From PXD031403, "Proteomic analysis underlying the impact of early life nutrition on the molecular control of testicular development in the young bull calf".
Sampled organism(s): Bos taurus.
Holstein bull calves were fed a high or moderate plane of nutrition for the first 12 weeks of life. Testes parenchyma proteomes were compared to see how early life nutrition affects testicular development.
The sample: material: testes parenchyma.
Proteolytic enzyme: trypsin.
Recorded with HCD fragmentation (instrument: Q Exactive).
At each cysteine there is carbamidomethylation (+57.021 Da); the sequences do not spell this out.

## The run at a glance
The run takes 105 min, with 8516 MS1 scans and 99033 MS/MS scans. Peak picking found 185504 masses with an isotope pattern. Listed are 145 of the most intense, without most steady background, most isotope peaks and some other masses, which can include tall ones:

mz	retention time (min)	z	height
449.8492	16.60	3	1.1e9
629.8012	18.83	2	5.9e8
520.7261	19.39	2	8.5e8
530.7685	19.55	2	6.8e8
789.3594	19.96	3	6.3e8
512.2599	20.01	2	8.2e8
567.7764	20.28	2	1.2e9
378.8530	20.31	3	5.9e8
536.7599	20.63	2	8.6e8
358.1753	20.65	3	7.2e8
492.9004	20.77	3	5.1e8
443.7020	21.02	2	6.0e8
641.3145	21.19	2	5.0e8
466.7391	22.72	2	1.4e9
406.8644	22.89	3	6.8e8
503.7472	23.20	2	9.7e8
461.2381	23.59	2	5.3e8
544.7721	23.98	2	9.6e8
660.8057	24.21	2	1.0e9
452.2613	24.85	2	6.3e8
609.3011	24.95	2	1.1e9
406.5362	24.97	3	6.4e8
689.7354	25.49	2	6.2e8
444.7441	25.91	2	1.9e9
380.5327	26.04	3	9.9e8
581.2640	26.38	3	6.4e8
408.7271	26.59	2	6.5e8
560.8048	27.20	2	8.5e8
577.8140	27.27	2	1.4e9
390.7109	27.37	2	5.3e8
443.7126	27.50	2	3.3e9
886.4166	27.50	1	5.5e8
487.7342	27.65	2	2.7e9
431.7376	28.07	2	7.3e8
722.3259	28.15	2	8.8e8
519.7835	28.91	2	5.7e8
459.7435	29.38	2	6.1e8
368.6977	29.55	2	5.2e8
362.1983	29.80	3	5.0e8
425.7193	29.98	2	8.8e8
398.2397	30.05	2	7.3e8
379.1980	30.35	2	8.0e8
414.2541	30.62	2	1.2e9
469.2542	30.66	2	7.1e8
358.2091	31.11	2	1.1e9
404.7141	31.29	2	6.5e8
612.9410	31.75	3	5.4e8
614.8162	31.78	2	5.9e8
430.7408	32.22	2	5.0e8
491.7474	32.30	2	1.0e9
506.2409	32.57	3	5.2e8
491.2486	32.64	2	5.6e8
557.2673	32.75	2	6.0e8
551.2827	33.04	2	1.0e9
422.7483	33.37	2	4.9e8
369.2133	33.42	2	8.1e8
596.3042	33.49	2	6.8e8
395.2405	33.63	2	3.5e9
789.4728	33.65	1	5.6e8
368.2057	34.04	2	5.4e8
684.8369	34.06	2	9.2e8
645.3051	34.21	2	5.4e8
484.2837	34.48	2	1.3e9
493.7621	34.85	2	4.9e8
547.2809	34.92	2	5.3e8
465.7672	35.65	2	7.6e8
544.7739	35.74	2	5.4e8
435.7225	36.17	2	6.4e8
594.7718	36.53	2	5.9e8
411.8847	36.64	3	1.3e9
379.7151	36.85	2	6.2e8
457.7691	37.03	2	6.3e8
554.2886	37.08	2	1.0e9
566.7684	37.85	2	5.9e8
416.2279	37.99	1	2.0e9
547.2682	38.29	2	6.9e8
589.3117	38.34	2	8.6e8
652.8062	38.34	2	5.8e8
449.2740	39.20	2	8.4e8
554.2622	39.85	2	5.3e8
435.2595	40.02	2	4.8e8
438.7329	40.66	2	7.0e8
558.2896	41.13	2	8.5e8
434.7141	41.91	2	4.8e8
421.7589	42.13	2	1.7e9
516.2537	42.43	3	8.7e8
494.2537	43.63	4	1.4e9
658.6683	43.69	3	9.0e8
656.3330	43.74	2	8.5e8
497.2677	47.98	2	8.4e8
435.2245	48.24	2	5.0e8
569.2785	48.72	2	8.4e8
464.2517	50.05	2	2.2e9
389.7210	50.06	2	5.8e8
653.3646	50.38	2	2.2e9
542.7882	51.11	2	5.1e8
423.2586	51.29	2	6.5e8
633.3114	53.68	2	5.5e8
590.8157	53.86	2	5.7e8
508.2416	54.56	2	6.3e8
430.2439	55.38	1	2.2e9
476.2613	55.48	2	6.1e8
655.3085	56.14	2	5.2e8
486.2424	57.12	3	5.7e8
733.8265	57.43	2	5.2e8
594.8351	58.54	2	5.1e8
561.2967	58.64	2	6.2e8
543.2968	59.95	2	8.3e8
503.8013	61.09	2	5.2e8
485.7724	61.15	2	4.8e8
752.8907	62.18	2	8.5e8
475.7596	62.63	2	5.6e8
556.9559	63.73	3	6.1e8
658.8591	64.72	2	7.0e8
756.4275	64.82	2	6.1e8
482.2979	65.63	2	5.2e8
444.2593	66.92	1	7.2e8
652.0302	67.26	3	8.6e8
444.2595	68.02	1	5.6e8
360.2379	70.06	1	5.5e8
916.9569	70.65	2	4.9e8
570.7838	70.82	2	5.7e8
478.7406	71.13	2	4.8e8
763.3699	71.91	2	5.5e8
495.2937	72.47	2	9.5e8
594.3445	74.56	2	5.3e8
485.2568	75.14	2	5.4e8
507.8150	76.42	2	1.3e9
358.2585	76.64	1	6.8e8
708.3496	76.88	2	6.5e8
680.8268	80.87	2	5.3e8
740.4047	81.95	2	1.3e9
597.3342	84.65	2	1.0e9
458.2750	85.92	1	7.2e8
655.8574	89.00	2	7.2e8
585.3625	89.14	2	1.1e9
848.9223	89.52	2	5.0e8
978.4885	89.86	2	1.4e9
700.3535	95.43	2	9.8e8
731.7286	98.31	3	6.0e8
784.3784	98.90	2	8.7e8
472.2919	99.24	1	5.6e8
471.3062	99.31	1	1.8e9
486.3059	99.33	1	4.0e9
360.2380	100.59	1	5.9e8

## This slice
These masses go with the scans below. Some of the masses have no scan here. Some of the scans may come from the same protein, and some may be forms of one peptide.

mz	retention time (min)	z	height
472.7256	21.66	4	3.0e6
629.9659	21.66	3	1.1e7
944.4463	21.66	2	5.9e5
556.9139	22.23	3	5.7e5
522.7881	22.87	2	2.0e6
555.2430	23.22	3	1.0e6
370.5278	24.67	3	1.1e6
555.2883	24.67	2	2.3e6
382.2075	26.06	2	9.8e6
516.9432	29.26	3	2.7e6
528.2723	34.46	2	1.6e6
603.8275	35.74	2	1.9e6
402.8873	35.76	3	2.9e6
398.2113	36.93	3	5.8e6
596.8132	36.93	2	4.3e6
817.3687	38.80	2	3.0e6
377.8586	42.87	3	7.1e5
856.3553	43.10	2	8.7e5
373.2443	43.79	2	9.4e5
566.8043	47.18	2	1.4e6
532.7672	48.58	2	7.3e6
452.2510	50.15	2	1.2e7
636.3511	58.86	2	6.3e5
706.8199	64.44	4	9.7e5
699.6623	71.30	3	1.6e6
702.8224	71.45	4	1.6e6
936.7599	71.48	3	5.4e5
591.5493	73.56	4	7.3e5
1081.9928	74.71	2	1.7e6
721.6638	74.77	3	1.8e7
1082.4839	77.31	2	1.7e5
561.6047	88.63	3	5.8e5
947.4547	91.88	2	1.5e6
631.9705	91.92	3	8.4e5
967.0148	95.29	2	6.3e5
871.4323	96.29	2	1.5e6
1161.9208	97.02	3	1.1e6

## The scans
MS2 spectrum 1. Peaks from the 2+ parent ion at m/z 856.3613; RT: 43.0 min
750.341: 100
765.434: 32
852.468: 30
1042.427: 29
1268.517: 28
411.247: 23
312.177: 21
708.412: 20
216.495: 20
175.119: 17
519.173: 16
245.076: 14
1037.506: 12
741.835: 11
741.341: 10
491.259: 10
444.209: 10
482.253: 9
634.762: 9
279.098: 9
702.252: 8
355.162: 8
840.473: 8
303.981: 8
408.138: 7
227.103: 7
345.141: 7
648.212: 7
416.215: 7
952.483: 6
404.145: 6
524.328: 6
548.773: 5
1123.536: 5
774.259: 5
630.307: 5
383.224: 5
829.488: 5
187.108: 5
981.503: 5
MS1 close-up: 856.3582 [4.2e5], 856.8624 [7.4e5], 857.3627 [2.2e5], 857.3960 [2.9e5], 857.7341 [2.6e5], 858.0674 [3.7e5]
Peaks accounted for: 702.252 [y7], 1042.427 [y11], 1268.517 [y13 +PE], 634.762 [y13^2+], 444.209 [b5], 355.162 [b4-H2O], 187.108 [a2], 416.215 [a5]
Peptide: N[Deamidated]VTGAPEPGSVGMGEDGH (confidence 55%)

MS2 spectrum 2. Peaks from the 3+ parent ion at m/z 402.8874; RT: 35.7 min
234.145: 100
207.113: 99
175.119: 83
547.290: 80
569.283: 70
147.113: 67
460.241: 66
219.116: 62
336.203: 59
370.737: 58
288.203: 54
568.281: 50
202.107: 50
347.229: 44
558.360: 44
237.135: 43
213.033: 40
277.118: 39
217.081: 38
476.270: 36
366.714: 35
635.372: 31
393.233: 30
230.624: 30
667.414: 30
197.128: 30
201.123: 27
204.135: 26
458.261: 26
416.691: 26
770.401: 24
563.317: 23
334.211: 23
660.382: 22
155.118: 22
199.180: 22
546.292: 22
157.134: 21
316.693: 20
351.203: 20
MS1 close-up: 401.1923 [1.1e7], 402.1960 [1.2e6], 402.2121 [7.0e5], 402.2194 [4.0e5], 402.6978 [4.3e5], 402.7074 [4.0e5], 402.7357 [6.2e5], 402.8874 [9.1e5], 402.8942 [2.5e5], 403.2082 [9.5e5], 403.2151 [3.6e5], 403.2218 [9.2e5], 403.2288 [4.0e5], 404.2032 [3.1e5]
Peaks accounted for: 147.113 [y1 +K], 234.145 [y2 +S], 460.241 [y4 +PE], 230.624 [y4^2+], 237.135 [b2 +VH], 336.203 [b3 +V], 660.382 [b7]
Peptide: VHVPGGLSPESK (confidence 99%)

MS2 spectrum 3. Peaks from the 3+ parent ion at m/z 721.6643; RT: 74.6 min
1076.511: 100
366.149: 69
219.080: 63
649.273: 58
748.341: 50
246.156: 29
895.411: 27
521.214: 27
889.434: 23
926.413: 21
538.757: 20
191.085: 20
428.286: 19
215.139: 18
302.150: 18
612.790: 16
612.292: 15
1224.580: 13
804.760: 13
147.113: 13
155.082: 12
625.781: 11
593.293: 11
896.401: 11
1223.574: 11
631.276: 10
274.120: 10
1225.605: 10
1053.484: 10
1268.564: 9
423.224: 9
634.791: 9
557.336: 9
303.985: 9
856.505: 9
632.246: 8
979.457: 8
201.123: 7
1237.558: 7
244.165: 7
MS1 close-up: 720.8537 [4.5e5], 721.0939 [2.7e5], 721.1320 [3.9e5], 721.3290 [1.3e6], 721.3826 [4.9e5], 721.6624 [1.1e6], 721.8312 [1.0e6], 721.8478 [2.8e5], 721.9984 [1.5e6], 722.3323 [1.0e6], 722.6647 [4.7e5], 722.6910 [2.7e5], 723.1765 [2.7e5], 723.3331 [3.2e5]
Peaks accounted for: 246.156 [y2 +AR], 521.214 [y4 +CD], 649.273 [y5 +Q], 748.341 [y6 +V], 895.411 [y7 +F], 1053.484 [y9 +GT], 1237.558 [y11 +PS], 155.082 [b2 +GP], 926.413 [b8], 1268.564 [b12], 634.791 [b12^2+], 632.246 [y5-NH3], 625.781 [b12-H2O^2+]
Peptide: GPQLFHMDPSGTFVQCDAR (confidence 90%)
Likely also present: M[Oxidation]AFPCFDEPALK (2+), giving 147.113 [y1], 219.080 [b2], 366.149 [b3], 428.286 [y4], 979.457 [y8], 1076.511 [y9], 1223.574 [y10]

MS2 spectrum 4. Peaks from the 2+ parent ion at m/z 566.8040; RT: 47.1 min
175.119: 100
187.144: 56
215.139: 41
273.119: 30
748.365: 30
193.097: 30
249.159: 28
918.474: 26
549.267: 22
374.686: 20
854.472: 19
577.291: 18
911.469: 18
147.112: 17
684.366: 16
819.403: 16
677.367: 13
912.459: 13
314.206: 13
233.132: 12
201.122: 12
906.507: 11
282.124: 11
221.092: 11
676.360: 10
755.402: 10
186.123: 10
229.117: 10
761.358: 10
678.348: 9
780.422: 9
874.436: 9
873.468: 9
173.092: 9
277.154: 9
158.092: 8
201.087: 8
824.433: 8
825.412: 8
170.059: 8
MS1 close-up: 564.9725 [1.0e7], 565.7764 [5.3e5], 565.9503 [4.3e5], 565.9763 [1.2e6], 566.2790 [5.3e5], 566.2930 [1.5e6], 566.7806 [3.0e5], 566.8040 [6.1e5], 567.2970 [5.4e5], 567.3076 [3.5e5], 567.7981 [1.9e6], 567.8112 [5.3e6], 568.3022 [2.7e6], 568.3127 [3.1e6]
Peaks accounted for: 175.119 [y1 +R], 748.365 [y6], 374.686 [y6^2+], 819.403 [y7 +A], 918.474 [y8 +V], 215.139 [b2 +TI], 314.206 [b3 +V], 158.092 [y1-NH3], 684.366 [y6-CH4SO], 755.402 [y7-CH4SO], 854.472 [y8-CH4SO], 187.144 [a2]
Peptide: TIVAPM[Oxidation]LESR (confidence 90%)

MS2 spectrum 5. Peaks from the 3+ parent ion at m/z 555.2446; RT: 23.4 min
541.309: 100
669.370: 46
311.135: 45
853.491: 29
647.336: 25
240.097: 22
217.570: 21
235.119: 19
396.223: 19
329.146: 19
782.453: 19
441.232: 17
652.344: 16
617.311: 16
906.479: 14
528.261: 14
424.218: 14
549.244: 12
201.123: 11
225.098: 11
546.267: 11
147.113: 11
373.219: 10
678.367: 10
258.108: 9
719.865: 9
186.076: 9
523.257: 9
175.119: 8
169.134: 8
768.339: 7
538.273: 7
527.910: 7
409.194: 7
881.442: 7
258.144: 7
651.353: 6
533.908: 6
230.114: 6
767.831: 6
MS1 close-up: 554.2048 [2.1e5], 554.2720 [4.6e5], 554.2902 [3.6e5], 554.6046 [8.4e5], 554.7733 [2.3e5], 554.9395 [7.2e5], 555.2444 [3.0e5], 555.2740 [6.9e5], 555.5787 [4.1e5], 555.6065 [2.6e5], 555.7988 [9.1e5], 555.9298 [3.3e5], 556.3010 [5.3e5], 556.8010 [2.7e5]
Peaks accounted for: 175.119 [y1 +R], 235.119 [b2 +HP], 533.908 [parent-CH4SO^3+], 549.244 [parent-H2O^3+]
Peptide: HPVAEYM[Oxidation]EHYESR (confidence 60%)
Likely also present: EQAIQPAPTR (2+), giving 258.108 [b2], 329.146 [b3], 373.219 [y3], 541.309 [y5], 669.370 [y6], 782.453 [y7], 853.491 [y8]

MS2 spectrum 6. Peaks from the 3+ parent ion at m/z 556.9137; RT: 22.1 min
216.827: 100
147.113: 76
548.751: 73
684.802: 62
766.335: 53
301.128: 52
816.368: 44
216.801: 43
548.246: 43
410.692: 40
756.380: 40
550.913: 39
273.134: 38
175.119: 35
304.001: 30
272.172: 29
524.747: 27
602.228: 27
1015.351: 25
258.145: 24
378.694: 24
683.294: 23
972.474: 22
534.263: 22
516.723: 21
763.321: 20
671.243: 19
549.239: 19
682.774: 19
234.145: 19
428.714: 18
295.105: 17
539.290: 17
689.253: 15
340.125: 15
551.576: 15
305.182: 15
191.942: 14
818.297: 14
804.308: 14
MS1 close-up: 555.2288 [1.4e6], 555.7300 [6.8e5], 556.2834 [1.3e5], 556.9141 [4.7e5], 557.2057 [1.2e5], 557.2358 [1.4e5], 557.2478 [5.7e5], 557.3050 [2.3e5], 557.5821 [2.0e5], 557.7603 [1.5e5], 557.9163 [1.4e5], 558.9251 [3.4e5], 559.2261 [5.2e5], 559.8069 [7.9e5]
Peaks accounted for: 147.113 [y1 +K], 234.145 [y2 +S], 305.182 [y3 +A], 534.263 [y9^2+], 684.802 [y12^2+ +GED], 766.335 [y13^2+ +Y], 301.128 [b2 +HY], 602.228 [b5 +GED], 689.253 [b6 +S], 818.297 [b7 +E], 682.774 [b11^2+], 671.243 [b6-H2O], 273.134 [a2], 550.913 [parent-H2O^3+]
Peptide: HYGEDSEQFRDASK (confidence 99%)

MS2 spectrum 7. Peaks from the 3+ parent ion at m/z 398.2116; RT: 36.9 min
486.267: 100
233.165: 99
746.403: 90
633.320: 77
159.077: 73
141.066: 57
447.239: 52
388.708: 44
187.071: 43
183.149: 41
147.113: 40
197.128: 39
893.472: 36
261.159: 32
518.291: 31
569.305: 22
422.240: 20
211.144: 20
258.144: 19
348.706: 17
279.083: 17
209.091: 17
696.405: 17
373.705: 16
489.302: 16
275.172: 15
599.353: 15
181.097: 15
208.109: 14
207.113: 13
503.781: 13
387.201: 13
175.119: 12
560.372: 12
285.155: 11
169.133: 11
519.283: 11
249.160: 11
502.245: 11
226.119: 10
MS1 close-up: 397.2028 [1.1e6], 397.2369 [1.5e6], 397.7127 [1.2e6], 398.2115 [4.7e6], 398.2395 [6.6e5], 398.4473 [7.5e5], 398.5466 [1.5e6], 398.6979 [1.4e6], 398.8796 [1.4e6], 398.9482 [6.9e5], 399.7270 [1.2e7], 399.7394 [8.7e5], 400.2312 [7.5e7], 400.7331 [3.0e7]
Peaks accounted for: 147.113 [y1 +K], 518.291 [y4 +ENK], 633.320 [y5 +D], 746.403 [y6 +L], 373.705 [y6^2+], 893.472 [y7 +F], 447.239 [y7^2+], 503.781 [y8^2+ +I], 187.071 [b2 +GE], 159.077 [a2]
Peptide: GEIFLDENKK (confidence 99%)

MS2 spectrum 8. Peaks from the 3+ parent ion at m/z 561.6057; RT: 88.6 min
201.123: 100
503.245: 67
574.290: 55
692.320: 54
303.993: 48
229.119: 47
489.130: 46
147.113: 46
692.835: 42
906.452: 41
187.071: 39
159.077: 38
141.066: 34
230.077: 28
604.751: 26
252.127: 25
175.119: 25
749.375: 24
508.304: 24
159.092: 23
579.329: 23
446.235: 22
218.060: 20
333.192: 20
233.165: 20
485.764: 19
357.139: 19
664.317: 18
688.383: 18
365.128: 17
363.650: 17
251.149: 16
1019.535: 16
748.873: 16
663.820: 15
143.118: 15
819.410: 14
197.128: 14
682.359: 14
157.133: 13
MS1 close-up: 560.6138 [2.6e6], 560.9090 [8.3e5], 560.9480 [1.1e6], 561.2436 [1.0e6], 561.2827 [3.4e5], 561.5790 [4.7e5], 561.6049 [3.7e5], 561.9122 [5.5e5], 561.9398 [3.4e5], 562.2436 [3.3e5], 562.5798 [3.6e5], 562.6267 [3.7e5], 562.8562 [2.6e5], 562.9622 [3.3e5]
Peaks accounted for: 147.113 [y1 +K], 333.192 [y2 +W], 682.359 [y5 +YSV], 819.410 [y6 +H], 906.452 [y7 +S], 1019.535 [y8 +L], 663.820 [y10^2+ +CF], 748.873 [y12^2+ +IG], 187.071 [b2 +GE], 251.149 [y4-H2O^2+], 159.077 [a2], 365.128 [internal GCF], 159.092 [imm(W)], 664.317 [y10^2+ iso1], 749.375 [y12^2+ iso1]
Peptide: GEIGCFLSHYSVWK (confidence 99%)

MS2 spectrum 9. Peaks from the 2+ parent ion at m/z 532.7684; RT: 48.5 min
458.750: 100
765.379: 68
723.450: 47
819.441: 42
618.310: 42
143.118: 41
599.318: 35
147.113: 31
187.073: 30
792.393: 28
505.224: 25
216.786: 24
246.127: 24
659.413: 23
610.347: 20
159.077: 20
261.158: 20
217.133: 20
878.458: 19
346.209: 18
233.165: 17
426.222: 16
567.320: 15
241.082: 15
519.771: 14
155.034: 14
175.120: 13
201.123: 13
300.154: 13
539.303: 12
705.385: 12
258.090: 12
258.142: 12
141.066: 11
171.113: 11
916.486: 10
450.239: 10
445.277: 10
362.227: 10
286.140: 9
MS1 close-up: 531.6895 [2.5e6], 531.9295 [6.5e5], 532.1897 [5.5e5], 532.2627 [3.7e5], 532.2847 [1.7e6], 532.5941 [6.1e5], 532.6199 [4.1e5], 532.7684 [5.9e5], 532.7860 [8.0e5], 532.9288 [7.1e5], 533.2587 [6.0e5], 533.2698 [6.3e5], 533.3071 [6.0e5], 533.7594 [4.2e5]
Relative to scan 7, the neutral mass is about 128.09 Da lighter. Recurring here: that scan's b2 and y1. Shifted by that mass: scan 7's y5 to 505.224 (y4 here), y6 to 618.310 (y5 here), y7 to 765.379 (y6 here).
Peaks accounted for: 147.113 [y1 +K], 261.158 [y2 +N], 505.224 [y4 +DE], 618.310 [y5 +L], 765.379 [y6 +F], 878.458 [y7 +I], 187.073 [b2 +GE], 300.154 [b3 +I], 159.077 [a2]
Peptide: GEIFLDENK (confidence 99%)
Likely also present: FPCTLVAQK (2+), giving 346.209 [y3], 445.277 [y4], 659.413 [y6], 819.441 [y7]

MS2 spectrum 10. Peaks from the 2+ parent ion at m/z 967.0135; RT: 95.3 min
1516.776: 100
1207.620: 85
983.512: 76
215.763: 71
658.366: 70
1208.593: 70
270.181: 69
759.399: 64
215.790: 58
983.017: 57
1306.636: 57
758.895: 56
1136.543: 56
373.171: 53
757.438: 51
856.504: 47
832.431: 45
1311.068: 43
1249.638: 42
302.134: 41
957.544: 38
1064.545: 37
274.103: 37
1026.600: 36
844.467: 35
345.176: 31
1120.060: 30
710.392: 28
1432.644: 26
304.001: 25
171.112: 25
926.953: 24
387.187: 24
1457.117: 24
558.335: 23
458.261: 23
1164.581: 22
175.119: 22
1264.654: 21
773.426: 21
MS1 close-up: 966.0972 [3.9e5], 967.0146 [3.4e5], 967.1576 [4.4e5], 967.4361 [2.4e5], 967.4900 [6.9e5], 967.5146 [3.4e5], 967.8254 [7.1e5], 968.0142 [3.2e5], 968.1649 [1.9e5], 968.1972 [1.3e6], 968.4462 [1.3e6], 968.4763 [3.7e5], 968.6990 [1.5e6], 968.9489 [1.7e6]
Peaks accounted for: 175.119 [y1 +R], 558.335 [y5], 1136.543 [y10], 1306.636 [y12 +GI], 1516.776 [y14 +PI], 758.895 [y14^2+], 832.431 [y15^2+ +F], 171.112 [b2 +VA], 270.181 [b3 +V], 759.399 [y14^2+ iso1]
Peptide: VAVFPIGIGDQYDAAQLR (confidence 90%)

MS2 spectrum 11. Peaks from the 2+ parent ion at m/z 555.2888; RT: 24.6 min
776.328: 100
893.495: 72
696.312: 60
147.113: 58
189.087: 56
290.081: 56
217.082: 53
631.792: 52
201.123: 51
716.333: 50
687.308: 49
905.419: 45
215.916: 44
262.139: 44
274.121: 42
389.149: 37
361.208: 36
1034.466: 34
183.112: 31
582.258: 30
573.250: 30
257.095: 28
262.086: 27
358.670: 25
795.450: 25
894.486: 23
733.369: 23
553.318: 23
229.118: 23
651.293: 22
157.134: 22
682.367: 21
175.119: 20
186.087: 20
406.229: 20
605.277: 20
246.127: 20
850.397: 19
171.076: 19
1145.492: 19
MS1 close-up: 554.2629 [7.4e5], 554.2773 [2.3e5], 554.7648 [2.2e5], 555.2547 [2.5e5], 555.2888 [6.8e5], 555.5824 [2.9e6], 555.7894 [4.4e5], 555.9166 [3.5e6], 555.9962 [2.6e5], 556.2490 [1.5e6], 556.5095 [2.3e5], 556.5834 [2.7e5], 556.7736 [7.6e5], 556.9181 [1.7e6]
Peaks accounted for: 147.113 [y1 +K], 406.229 [y4 +TAS], 893.495 [y9], 217.082 [b2 +SE], 605.277 [b6], 189.087 [a2]
Peptide: SESSTLVTASK (confidence 90%)

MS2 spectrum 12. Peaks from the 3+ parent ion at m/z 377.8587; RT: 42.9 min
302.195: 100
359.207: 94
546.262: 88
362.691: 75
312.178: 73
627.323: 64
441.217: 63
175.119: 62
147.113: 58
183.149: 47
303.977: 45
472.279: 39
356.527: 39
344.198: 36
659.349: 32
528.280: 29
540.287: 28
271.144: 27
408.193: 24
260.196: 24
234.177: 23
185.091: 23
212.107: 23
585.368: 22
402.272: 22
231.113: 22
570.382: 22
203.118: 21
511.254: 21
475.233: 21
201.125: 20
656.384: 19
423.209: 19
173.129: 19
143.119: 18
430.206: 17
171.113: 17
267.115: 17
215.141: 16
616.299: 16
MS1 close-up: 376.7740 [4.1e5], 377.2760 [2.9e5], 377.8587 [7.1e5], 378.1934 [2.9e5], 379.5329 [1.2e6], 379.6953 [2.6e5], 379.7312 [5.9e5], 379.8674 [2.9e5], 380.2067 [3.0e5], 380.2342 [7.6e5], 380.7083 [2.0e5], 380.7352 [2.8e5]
Peaks accounted for: 175.119 [y1 +R], 312.178 [y2 +H], 441.217 [y3 +E], 540.287 [y4 +V], 627.323 [y5 +S], 362.691 [y6^2+ +P], 408.193 [b3 +M[Oxidation]FL], 423.209 [y3-H2O], 212.107 [y3-H2O^2+], 231.113 [b2-CH4SO], 344.198 [b3-CH4SO], 528.280 [b5-CH4SO], 267.115 [a2], 356.527 [parent-CH4SO^3+]
Peptide: M[Oxidation]FLPSVEHR (confidence 99%)

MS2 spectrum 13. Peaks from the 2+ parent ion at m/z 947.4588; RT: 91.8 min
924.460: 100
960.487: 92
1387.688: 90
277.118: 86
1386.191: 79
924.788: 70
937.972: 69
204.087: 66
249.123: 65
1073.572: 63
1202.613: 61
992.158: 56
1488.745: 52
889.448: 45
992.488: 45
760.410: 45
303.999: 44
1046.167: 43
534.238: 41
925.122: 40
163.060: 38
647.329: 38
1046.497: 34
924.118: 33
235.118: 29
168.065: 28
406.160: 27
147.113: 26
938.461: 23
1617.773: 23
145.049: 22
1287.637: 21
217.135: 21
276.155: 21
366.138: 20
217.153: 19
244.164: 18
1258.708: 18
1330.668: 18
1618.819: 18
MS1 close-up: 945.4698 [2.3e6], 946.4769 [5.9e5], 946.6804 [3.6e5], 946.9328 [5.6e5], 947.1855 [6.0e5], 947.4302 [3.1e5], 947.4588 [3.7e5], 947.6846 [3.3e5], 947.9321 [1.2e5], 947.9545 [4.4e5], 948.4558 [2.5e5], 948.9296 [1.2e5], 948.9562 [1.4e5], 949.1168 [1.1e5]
Peaks accounted for: 147.113 [y1 +K], 276.155 [y2 +E], 534.238 [y4 +EE], 647.329 [y5 +L], 760.410 [y6 +L], 889.448 [y7 +E], 960.487 [y8 +A], 1073.572 [y9 +L], 1202.613 [y10 +E], 1330.668 [y11 +Q], 1387.688 [y12 +G], 1488.745 [y13 +T], 1617.773 [y14 +E], 277.118 [b2 +FE], 406.160 [b3 +E], 249.123 [a2]
Peptide: FEETGQELAELLEEEK (confidence 90%)

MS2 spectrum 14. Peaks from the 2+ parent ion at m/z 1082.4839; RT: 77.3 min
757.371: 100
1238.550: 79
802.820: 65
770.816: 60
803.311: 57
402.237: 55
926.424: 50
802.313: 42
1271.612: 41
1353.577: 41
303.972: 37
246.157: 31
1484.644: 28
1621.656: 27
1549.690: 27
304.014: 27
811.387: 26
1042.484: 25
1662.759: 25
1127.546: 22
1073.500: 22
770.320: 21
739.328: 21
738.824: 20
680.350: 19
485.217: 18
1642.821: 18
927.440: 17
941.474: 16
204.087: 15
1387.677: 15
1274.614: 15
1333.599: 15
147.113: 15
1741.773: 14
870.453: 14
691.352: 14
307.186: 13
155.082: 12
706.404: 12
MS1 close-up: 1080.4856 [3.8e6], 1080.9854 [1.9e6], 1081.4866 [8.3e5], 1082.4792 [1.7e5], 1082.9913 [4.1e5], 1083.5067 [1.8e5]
Relative to scan 3, the neutral mass is about 0.98 Da heavier. Recurring here: that scan's b2, b8 and y2. Shifted by that mass: that scan's y11 to 1238.550.
Peaks accounted for: 246.157 [y2 +AR], 1238.550 [y11], 1353.577 [y12 +D], 1621.656 [y14 +HM], 155.082 [b2 +GP], 680.350 [b6], 811.387 [b7 +M], 926.424 [b8 +D], 802.820 [y14-NH3^2+]
Peptide: GPQLFHMDPSGTFVQ[Deamidated]CDAR (confidence 75%)

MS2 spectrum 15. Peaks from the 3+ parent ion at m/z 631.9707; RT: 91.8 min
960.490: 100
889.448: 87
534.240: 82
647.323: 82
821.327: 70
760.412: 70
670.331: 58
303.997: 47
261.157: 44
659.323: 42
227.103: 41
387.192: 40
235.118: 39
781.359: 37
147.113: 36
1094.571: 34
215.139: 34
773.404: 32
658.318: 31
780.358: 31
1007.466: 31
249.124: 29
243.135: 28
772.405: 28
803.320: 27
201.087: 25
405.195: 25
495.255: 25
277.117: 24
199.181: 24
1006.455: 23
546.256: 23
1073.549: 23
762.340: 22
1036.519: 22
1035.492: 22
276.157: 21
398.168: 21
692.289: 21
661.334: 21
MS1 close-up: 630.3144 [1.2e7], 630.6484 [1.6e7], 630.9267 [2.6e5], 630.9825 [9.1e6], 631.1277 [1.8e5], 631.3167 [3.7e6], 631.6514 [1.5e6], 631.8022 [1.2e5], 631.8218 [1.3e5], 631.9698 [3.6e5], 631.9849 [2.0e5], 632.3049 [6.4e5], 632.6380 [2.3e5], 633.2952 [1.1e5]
Same neutral mass as scan 13, in a different charge state and at about the same time. Shared peaks include that scan's b2, y1, y2, y4, y5, y6, y7 and y8.
Peaks accounted for: 147.113 [y1 +K], 276.157 [y2 +E], 405.195 [y3 +E], 534.240 [y4 +E], 647.323 [y5 +L], 760.412 [y6 +L], 889.448 [y7 +E], 960.490 [y8 +A], 277.117 [b2 +FE], 692.289 [b6], 821.327 [b7 +E], 387.192 [y3-H2O], 803.320 [b7-H2O], 249.124 [a2], 201.087 [internal AE], 215.139 [internal EL-CO], 243.135 [internal EL]
Peptide: FEETGQELAELLEEEK (confidence 99%)

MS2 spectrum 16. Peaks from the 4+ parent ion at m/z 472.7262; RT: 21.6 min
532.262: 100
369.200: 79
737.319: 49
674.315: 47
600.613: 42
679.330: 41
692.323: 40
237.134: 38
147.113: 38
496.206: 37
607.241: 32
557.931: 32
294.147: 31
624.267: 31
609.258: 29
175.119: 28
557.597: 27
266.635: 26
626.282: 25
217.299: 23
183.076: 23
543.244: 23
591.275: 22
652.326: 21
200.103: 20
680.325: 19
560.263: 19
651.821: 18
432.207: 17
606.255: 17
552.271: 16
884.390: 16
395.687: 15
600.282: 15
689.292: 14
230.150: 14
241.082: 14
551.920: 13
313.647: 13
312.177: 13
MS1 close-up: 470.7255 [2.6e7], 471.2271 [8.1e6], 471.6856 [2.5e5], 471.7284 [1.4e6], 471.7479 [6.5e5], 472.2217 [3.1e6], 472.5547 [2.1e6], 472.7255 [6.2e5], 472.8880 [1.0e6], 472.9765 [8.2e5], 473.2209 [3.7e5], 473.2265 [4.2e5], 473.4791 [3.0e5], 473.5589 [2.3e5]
Peaks accounted for: 147.113 [y1 +K], 552.271 [y8^2+], 651.821 [y10^2+ +AQ], 200.103 [b2 +AQ], 183.076 [b2-NH3], 652.326 [y10^2+ iso1]
Peptide: AQEEQAQREHEEYLK (confidence 90%)
Likely also present: VHEQDQFYGHR (3+), giving 175.119 [y1], 237.134 [b2], 312.177 [y2], 369.200 [y3], 532.262 [y4], 609.258 [b5], 679.330 [y5], 737.319 [b6], 884.390 [b7]

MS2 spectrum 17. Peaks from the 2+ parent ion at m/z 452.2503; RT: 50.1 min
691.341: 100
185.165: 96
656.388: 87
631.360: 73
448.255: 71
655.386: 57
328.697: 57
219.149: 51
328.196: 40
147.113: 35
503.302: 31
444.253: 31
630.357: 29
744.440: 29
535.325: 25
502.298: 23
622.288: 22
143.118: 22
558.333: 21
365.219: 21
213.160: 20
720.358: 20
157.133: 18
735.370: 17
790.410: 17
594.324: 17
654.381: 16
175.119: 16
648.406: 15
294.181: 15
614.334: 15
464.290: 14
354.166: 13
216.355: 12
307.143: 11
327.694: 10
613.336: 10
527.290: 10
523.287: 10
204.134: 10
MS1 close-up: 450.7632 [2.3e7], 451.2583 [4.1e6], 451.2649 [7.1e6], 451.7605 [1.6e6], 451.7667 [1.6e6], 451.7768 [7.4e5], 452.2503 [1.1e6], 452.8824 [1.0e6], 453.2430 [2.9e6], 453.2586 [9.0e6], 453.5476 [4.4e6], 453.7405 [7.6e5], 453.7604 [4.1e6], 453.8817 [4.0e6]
Peaks accounted for: 147.113 [y1 +K], 204.134 [y2 +G], 448.255 [y4 +PF], 691.341 [y7 +GAD], 790.410 [y8 +V], 213.160 [b2 +LV], 185.165 [a2]
Peptide: LVGADPFGK (confidence 99%)

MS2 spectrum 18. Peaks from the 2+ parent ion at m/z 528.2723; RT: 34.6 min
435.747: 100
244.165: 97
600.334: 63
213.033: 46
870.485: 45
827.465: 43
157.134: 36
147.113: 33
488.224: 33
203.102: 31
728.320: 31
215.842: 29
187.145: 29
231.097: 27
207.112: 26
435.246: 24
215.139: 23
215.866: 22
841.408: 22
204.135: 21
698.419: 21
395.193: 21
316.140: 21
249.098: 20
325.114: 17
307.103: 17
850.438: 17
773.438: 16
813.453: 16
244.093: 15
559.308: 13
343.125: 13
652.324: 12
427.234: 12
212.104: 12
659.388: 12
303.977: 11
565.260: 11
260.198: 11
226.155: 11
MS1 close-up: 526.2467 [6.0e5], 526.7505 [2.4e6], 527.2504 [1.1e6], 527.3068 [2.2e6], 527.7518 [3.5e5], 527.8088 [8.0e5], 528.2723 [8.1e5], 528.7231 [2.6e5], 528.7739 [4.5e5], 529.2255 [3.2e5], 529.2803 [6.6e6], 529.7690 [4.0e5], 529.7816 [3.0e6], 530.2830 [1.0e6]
Peaks accounted for: 147.113 [y1 +K], 244.165 [y2 +P], 600.334 [y6], 343.125 [b4], 226.155 [y2-H2O], 325.114 [b4-H2O]
Peptide: EGS[Dehydrated]SIGAIDPK (confidence 30%); EGSS[Dehydrated]IGAIDPK (confidence 30%); E[Dehydrated]GSSIGAIDPK (confidence 25%)
The site of the modification is ambiguous.

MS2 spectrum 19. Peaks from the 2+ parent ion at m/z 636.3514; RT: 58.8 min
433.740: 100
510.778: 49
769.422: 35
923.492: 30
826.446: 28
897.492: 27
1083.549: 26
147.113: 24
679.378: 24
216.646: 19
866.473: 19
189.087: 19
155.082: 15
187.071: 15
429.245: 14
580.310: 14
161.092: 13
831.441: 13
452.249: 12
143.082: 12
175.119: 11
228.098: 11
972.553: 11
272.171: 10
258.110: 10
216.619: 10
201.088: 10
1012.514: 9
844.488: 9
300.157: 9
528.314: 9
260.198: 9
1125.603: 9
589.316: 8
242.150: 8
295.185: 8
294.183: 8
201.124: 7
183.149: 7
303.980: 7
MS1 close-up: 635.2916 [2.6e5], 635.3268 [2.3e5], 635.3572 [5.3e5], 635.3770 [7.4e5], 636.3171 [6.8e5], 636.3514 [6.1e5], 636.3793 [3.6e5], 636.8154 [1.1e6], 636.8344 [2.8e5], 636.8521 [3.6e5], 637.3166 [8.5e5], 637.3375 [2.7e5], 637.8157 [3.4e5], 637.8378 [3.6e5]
Peaks accounted for: 147.113 [y1 +K], 260.198 [y2 +L], 844.488 [y7], 972.553 [y8 +Q], 187.071 [b2 +DA], 300.157 [b3 +I], 1012.514 [b9], 1125.603 [b10 +L], 580.310 [b6-H2O]
Peptide: DAIQAVREELK (confidence 99%)
Likely also present: STGEAFVQFASK (2+), giving 189.087 [b2], 679.378 [y6], 826.446 [y7], 897.492 [y8], 1083.549 [y10]

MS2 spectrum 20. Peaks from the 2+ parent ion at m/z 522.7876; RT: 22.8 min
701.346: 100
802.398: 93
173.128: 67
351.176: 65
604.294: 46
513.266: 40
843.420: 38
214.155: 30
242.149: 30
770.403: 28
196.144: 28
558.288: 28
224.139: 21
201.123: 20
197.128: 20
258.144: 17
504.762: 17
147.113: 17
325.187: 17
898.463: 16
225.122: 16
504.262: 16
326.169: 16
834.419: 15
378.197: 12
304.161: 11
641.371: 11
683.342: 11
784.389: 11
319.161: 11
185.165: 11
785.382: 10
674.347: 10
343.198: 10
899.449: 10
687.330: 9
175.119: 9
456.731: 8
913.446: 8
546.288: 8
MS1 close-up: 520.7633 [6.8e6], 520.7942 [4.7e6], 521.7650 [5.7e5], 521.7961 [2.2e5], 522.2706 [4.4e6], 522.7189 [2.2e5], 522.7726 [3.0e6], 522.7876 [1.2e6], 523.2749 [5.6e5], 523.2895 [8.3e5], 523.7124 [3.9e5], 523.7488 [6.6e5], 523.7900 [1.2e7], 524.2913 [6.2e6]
Peaks accounted for: 147.113 [y1 +K], 641.371 [b5], 770.403 [b6 +E], 898.463 [b7 +Q], 258.144 [y2-NH3]
Peptide: LRLEEEQK (confidence 90%)

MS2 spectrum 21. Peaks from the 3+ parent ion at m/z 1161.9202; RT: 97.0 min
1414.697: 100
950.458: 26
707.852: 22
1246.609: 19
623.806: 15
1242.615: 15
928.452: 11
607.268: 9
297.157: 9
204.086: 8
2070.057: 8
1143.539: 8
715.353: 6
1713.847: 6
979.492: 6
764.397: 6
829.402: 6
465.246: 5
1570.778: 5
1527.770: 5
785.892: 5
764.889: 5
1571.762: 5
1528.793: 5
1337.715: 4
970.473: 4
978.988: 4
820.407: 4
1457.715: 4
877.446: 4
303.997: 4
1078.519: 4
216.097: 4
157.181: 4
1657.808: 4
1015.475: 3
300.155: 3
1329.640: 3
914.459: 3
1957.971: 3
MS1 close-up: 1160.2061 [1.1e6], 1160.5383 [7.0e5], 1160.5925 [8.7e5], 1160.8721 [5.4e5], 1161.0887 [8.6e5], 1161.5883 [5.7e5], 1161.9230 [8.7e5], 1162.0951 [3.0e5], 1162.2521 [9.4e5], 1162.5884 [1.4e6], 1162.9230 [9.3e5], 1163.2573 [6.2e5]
Peaks accounted for: 607.268 [y5], 950.458 [y8 +PFV], 1078.519 [y9 +Q], 1246.609 [y11 +PA], 623.806 [y11^2+], 1414.697 [y13 +PA], 707.852 [y13^2+], 1527.770 [y14 +I], 764.397 [y14^2+], 1713.847 [y16 +GE], 715.353 [b6], 928.452 [b8 +NV], 1015.475 [b9 +S], 1143.539 [b11 +GA], 1242.615 [b12 +V], 1329.640 [b13 +S], 1457.715 [b14 +Q], 1570.778 [b15 +L], 785.892 [b15^2+], 1657.808 [b16 +S], 829.402 [b16^2+], 914.459 [b18^2+ +LG], 978.988 [b19^2+ +E], 2070.057 [b20 +I], 820.407 [b16-H2O^2+], 877.446 [b17-NH3^2+], 970.473 [b19-NH3^2+], 216.097 [internal SQ], 297.157 [internal PAQ], 300.155 [internal LGE], 465.246 [internal VHVE], 979.492 [b19^2+ iso1]
Peptide: SYVHVENVSGAVSQLSLGEIPAPAQPFVSSEER (confidence 99%)

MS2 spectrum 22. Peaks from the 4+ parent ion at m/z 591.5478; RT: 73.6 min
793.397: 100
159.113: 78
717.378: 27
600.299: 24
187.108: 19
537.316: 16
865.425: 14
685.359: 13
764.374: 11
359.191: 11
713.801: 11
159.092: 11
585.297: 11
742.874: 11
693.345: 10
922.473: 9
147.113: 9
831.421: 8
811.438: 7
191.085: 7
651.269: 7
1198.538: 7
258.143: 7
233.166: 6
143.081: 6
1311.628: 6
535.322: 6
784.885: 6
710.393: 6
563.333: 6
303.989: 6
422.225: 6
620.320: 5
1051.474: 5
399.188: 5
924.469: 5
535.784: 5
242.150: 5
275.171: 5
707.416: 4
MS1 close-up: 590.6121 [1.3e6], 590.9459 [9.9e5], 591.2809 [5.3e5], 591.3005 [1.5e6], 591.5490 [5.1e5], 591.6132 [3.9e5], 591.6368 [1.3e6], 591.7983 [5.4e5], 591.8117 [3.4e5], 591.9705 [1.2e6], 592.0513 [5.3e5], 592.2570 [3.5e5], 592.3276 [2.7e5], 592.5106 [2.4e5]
Peaks accounted for: 147.113 [y1 +K], 422.225 [y4 +SST], 764.374 [y7 +NDI], 865.425 [y8 +T], 535.784 [b9^2+], 600.299 [b10^2+ +E], 693.345 [b11^2+ +W], 159.092 [y3-H2O^2+]
Peptide: HQNNIHLVNEWITNDISSTK (confidence 90%)

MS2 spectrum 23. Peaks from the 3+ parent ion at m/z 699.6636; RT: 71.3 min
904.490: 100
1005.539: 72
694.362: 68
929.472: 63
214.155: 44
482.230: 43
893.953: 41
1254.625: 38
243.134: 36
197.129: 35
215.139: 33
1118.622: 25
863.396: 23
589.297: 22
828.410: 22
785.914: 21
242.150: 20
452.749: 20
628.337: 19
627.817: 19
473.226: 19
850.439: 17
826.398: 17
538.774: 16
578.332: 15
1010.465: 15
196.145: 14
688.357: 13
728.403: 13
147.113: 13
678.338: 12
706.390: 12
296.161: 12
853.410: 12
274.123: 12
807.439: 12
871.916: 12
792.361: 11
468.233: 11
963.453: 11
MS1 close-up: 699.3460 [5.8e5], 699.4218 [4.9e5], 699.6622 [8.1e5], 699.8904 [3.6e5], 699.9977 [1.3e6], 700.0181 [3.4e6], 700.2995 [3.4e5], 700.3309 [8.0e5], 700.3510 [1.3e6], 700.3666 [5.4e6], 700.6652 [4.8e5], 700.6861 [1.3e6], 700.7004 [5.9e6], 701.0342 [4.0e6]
Peaks accounted for: 147.113 [y1 +K], 792.361 [y7], 863.396 [y8 +A], 1010.465 [y9 +F], 473.226 [b8^2+]
Peptide: DQHPPELQAAFADCAADIK (confidence 90%)

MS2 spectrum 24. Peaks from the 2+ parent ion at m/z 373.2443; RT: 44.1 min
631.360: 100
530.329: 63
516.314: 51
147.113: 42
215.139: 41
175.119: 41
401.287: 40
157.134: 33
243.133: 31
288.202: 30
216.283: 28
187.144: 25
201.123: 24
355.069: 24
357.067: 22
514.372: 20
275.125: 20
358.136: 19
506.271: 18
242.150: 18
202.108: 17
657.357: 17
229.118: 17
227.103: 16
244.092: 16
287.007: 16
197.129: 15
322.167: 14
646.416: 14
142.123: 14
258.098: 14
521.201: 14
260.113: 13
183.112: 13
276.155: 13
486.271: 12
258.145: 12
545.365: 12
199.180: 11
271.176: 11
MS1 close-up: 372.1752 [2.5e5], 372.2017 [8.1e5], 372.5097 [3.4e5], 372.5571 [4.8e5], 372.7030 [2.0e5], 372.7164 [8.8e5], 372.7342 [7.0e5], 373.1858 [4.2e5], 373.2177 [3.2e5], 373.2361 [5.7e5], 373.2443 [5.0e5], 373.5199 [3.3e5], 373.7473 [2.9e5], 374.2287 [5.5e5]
Peaks accounted for: nothing assigned
Peptide: no peptide assigned

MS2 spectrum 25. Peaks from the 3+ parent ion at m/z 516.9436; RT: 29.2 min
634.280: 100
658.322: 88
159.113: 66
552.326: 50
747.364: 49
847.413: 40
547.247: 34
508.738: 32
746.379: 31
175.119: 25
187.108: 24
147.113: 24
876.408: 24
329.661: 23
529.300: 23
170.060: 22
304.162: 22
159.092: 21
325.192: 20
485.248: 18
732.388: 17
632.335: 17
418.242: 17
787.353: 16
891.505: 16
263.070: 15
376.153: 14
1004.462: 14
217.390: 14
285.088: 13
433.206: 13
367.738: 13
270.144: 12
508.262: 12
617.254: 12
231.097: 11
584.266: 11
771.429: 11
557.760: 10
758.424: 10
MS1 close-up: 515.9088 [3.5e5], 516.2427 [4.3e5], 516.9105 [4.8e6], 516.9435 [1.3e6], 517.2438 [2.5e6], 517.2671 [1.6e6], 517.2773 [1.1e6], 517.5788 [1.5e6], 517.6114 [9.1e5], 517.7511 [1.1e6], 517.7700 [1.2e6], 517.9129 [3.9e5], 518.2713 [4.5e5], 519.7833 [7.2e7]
Peaks accounted for: 175.119 [y1 +R], 658.322 [y5], 329.661 [y5^2+], 787.353 [y6 +E], 552.326 [b5], 325.192 [b6^2+ +P], 891.505 [b8 +LE]
Peptide: VARPQPLEPEEQR (confidence 90%)

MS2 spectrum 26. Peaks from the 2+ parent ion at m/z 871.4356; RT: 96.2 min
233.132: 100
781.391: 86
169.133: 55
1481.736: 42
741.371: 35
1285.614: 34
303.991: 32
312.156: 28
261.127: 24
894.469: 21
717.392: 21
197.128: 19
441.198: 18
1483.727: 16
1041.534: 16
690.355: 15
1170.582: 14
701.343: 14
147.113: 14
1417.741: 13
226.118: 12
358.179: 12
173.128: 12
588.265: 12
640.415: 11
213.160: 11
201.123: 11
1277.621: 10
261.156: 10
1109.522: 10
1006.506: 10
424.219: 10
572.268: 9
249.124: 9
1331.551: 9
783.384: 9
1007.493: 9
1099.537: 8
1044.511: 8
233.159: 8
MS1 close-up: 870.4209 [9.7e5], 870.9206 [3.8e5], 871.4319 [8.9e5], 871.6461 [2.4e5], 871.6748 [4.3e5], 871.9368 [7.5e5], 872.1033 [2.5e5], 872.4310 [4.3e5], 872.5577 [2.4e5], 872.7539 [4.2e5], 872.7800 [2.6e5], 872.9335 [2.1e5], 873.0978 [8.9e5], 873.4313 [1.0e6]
Peaks accounted for: 147.113 [y1 +K], 261.156 [y2 +N], 424.219 [y3 +Y], 781.391 [y6 +PIM[Oxidation]], 894.469 [y7 +L], 1041.534 [y8 +F], 1170.582 [y9 +E], 1285.614 [y10 +D], 1481.736 [y12 +PV], 741.371 [y12^2+], 261.127 [b2 +M[Oxidation]L], 358.179 [b3 +P], 572.268 [b5 +VD], 717.392 [y6-CH4SO], 1417.741 [y12-CH4SO], 197.128 [b2-CH4SO], 233.132 [a2], 312.156 [internal PVD], 441.198 [internal PVDE], 588.265 [internal PVDEF]
Peptide: M[Oxidation]LPVDEFLPIM[Oxidation]YNK (confidence 90%)

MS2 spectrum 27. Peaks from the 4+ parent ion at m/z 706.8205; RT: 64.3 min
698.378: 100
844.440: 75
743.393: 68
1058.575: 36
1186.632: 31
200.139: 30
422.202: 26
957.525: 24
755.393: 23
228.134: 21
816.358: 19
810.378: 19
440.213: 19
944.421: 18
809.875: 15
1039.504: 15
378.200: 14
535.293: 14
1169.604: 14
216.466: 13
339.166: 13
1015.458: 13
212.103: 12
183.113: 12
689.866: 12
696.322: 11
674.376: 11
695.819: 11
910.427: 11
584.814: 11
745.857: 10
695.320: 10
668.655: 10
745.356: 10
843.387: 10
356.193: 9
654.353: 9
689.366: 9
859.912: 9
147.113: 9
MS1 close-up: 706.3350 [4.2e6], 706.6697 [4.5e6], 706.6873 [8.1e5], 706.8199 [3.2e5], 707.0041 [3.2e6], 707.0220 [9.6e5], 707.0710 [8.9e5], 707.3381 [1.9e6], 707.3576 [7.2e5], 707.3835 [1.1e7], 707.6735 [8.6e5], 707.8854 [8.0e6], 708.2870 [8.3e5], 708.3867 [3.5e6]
Peaks accounted for: 147.113 [y1 +K], 755.393 [y7], 378.200 [y7^2+]
Peptide: AYHYVEWRPM[Oxidation]DEPESYPDEIGPK (confidence 60%)

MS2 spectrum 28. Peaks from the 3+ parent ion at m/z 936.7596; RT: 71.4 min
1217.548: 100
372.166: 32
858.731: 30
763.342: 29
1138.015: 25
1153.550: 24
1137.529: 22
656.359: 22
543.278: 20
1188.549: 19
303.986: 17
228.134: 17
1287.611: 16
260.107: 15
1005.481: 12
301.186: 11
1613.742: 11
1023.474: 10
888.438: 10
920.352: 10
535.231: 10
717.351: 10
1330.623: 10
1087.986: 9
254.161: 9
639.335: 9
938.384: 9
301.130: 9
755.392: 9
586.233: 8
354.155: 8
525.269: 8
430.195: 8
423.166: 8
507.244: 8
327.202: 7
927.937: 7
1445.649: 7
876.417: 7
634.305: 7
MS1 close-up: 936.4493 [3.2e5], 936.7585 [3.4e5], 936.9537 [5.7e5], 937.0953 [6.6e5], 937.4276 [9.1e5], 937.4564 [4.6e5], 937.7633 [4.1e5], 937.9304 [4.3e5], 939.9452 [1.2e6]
Peaks accounted for: 301.186 [y3 +GPK], 755.392 [y7], 1005.481 [y9 +SY], 1023.474 [y17^2+], 1087.986 [y18^2+ +E], 1137.529 [y19^2+ +V], 858.731 [y21^3+ +HY], 372.166 [b3 +AYH], 535.231 [b4 +Y], 634.305 [b5 +V], 763.342 [b6 +E], 354.155 [b3-H2O]
Peptide: AYHYVEWRPMDEPESYPDEIGPK (confidence 90%)

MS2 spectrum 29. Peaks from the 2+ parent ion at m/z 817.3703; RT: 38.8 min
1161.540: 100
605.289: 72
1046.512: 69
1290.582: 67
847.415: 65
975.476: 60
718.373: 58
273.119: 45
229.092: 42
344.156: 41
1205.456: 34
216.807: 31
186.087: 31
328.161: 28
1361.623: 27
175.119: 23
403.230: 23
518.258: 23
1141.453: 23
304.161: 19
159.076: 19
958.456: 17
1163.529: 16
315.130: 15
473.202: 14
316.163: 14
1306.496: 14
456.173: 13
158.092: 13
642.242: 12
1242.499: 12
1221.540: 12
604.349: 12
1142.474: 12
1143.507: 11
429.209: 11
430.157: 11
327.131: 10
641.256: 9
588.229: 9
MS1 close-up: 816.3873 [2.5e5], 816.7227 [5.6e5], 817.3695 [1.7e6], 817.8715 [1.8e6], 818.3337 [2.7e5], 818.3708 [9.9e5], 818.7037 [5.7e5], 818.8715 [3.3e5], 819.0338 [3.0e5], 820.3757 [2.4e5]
Peaks accounted for: 175.119 [y1 +R], 304.161 [y2 +E], 403.230 [y3 +V], 518.258 [y4 +D], 605.289 [y5 +S], 718.373 [y6 +L], 847.415 [y7 +E], 975.476 [y8 +Q], 1046.512 [y9 +A], 1161.540 [y10 +D], 1290.582 [y11 +E], 1361.623 [y12 +A], 159.076 [b2 +SA], 273.119 [b3 +N], 344.156 [b4 +A], 473.202 [b5 +E], 588.229 [b6 +D], 158.092 [y1-NH3], 958.456 [y8-NH3], 327.131 [b4-NH3], 456.173 [b5-NH3], 641.256 [b7-H2O], 642.242 [b7-NH3], 316.163 [a4], 186.087 [internal AN], 315.130 [internal NAE], 430.157 [internal NAED]
Peptide: SANAEDAQELSDVER (confidence 99%)
Likely also present: NNVTPDM[Oxidation]MEEM[Oxidation]YK (2+), giving 229.092 [b2], 328.161 [b3], 429.209 [b4], 1205.456 [y9], 1306.496 [y10]

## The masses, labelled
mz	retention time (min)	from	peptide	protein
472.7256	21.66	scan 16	AQEEQAQREHEEYLK	DDRGK1
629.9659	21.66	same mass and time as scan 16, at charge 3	AQEEQAQREHEEYLK	DDRGK1
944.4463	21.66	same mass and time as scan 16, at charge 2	AQEEQAQREHEEYLK	DDRGK1
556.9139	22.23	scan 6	HYGEDSEQFRDASK	ATP6AP2
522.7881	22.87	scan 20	LRLEEEQK	DDRGK1
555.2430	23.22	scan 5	HPVAEYM[Oxidation]EHYESR (uncertain)	COLGALT2, if the peptide is right
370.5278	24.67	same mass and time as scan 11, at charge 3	SESSTLVTASK	WDR75
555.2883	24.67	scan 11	SESSTLVTASK	WDR75
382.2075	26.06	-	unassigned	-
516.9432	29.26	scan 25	VARPQPLEPEEQR	DDRGK1
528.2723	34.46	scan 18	EGS[Dehydrated]SIGAIDPK (site uncertain)	CS
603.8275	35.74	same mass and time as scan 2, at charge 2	VHVPGGLSPESK	EEFSEC
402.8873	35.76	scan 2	VHVPGGLSPESK	EEFSEC
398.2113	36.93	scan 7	GEIFLDENKK	PRXL2A
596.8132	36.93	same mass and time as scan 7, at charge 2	GEIFLDENKK	PRXL2A
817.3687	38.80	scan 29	SANAEDAQELSDVER	S100A14
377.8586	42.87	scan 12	M[Oxidation]FLPSVEHR	EXOSC10
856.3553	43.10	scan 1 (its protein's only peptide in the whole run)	N[Deamidated]VTGAPEPGSVGMGEDGH (uncertain)	Amine oxidase (A0AAA9T3Z5), if the peptide is right (rests on one peptide)
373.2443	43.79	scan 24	unassigned	-
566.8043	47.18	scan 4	TIVAPM[Oxidation]LESR	COLGALT2
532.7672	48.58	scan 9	GEIFLDENK	PRXL2A
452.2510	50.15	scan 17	LVGADPFGK	COLGALT2
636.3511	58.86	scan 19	DAIQAVREELK	SRP68
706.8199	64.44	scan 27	AYHYVEWRPM[Oxidation]DEPESYPDEIGPK (uncertain)	COLGALT2, if the peptide is right
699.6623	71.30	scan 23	DQHPPELQAAFADCAADIK	PTCD3
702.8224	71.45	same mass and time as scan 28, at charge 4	AYHYVEWRPMDEPESYPDEIGPK	COLGALT2
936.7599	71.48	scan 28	AYHYVEWRPMDEPESYPDEIGPK	COLGALT2
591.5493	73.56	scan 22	HQNNIHLVNEWITNDISSTK	NMNAT1
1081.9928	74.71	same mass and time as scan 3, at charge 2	GPQLFHMDPSGTFVQCDAR	PSMA5
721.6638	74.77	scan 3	GPQLFHMDPSGTFVQCDAR	PSMA5
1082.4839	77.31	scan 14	GPQLFHMDPSGTFVQ[Deamidated]CDAR (uncertain)	PSMA5, if the peptide is right
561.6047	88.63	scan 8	GEIGCFLSHYSVWK	COLGALT2
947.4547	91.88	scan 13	FEETGQELAELLEEEK	ARL3
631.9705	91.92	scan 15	FEETGQELAELLEEEK	ARL3
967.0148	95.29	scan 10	VAVFPIGIGDQYDAAQLR	VWF
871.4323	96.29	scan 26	M[Oxidation]LPVDEFLPIM[Oxidation]YNK	COLGALT2
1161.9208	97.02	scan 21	SYVHVENVSGAVSQLSLGEIPAPAQPFVSSEER	GYG1

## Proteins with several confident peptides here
- Scans 4, 8, 17, 26 and 28: 5 peptides of Collagen beta(1-O)galactosyltransferase 2 (COLGALT2, F1N0V8). These scans cover residues 112-134, 187-196, 409-422 and 510-532 of its 626 residues. Scans 5 and 27 may belong here too.
- Scans 7 and 9: 2 peptides of Peroxiredoxin-like 2A (PRXL2A, Q3ZBK2). These scans cover residues 119-128 of its 218 residues.
- Scans 16, 20 and 25: 3 peptides of DDRGK domain-containing protein 1 (DDRGK1, Q1LZB0). These scans cover residues 48-60, 162-169 and 176-190 of its 313 residues.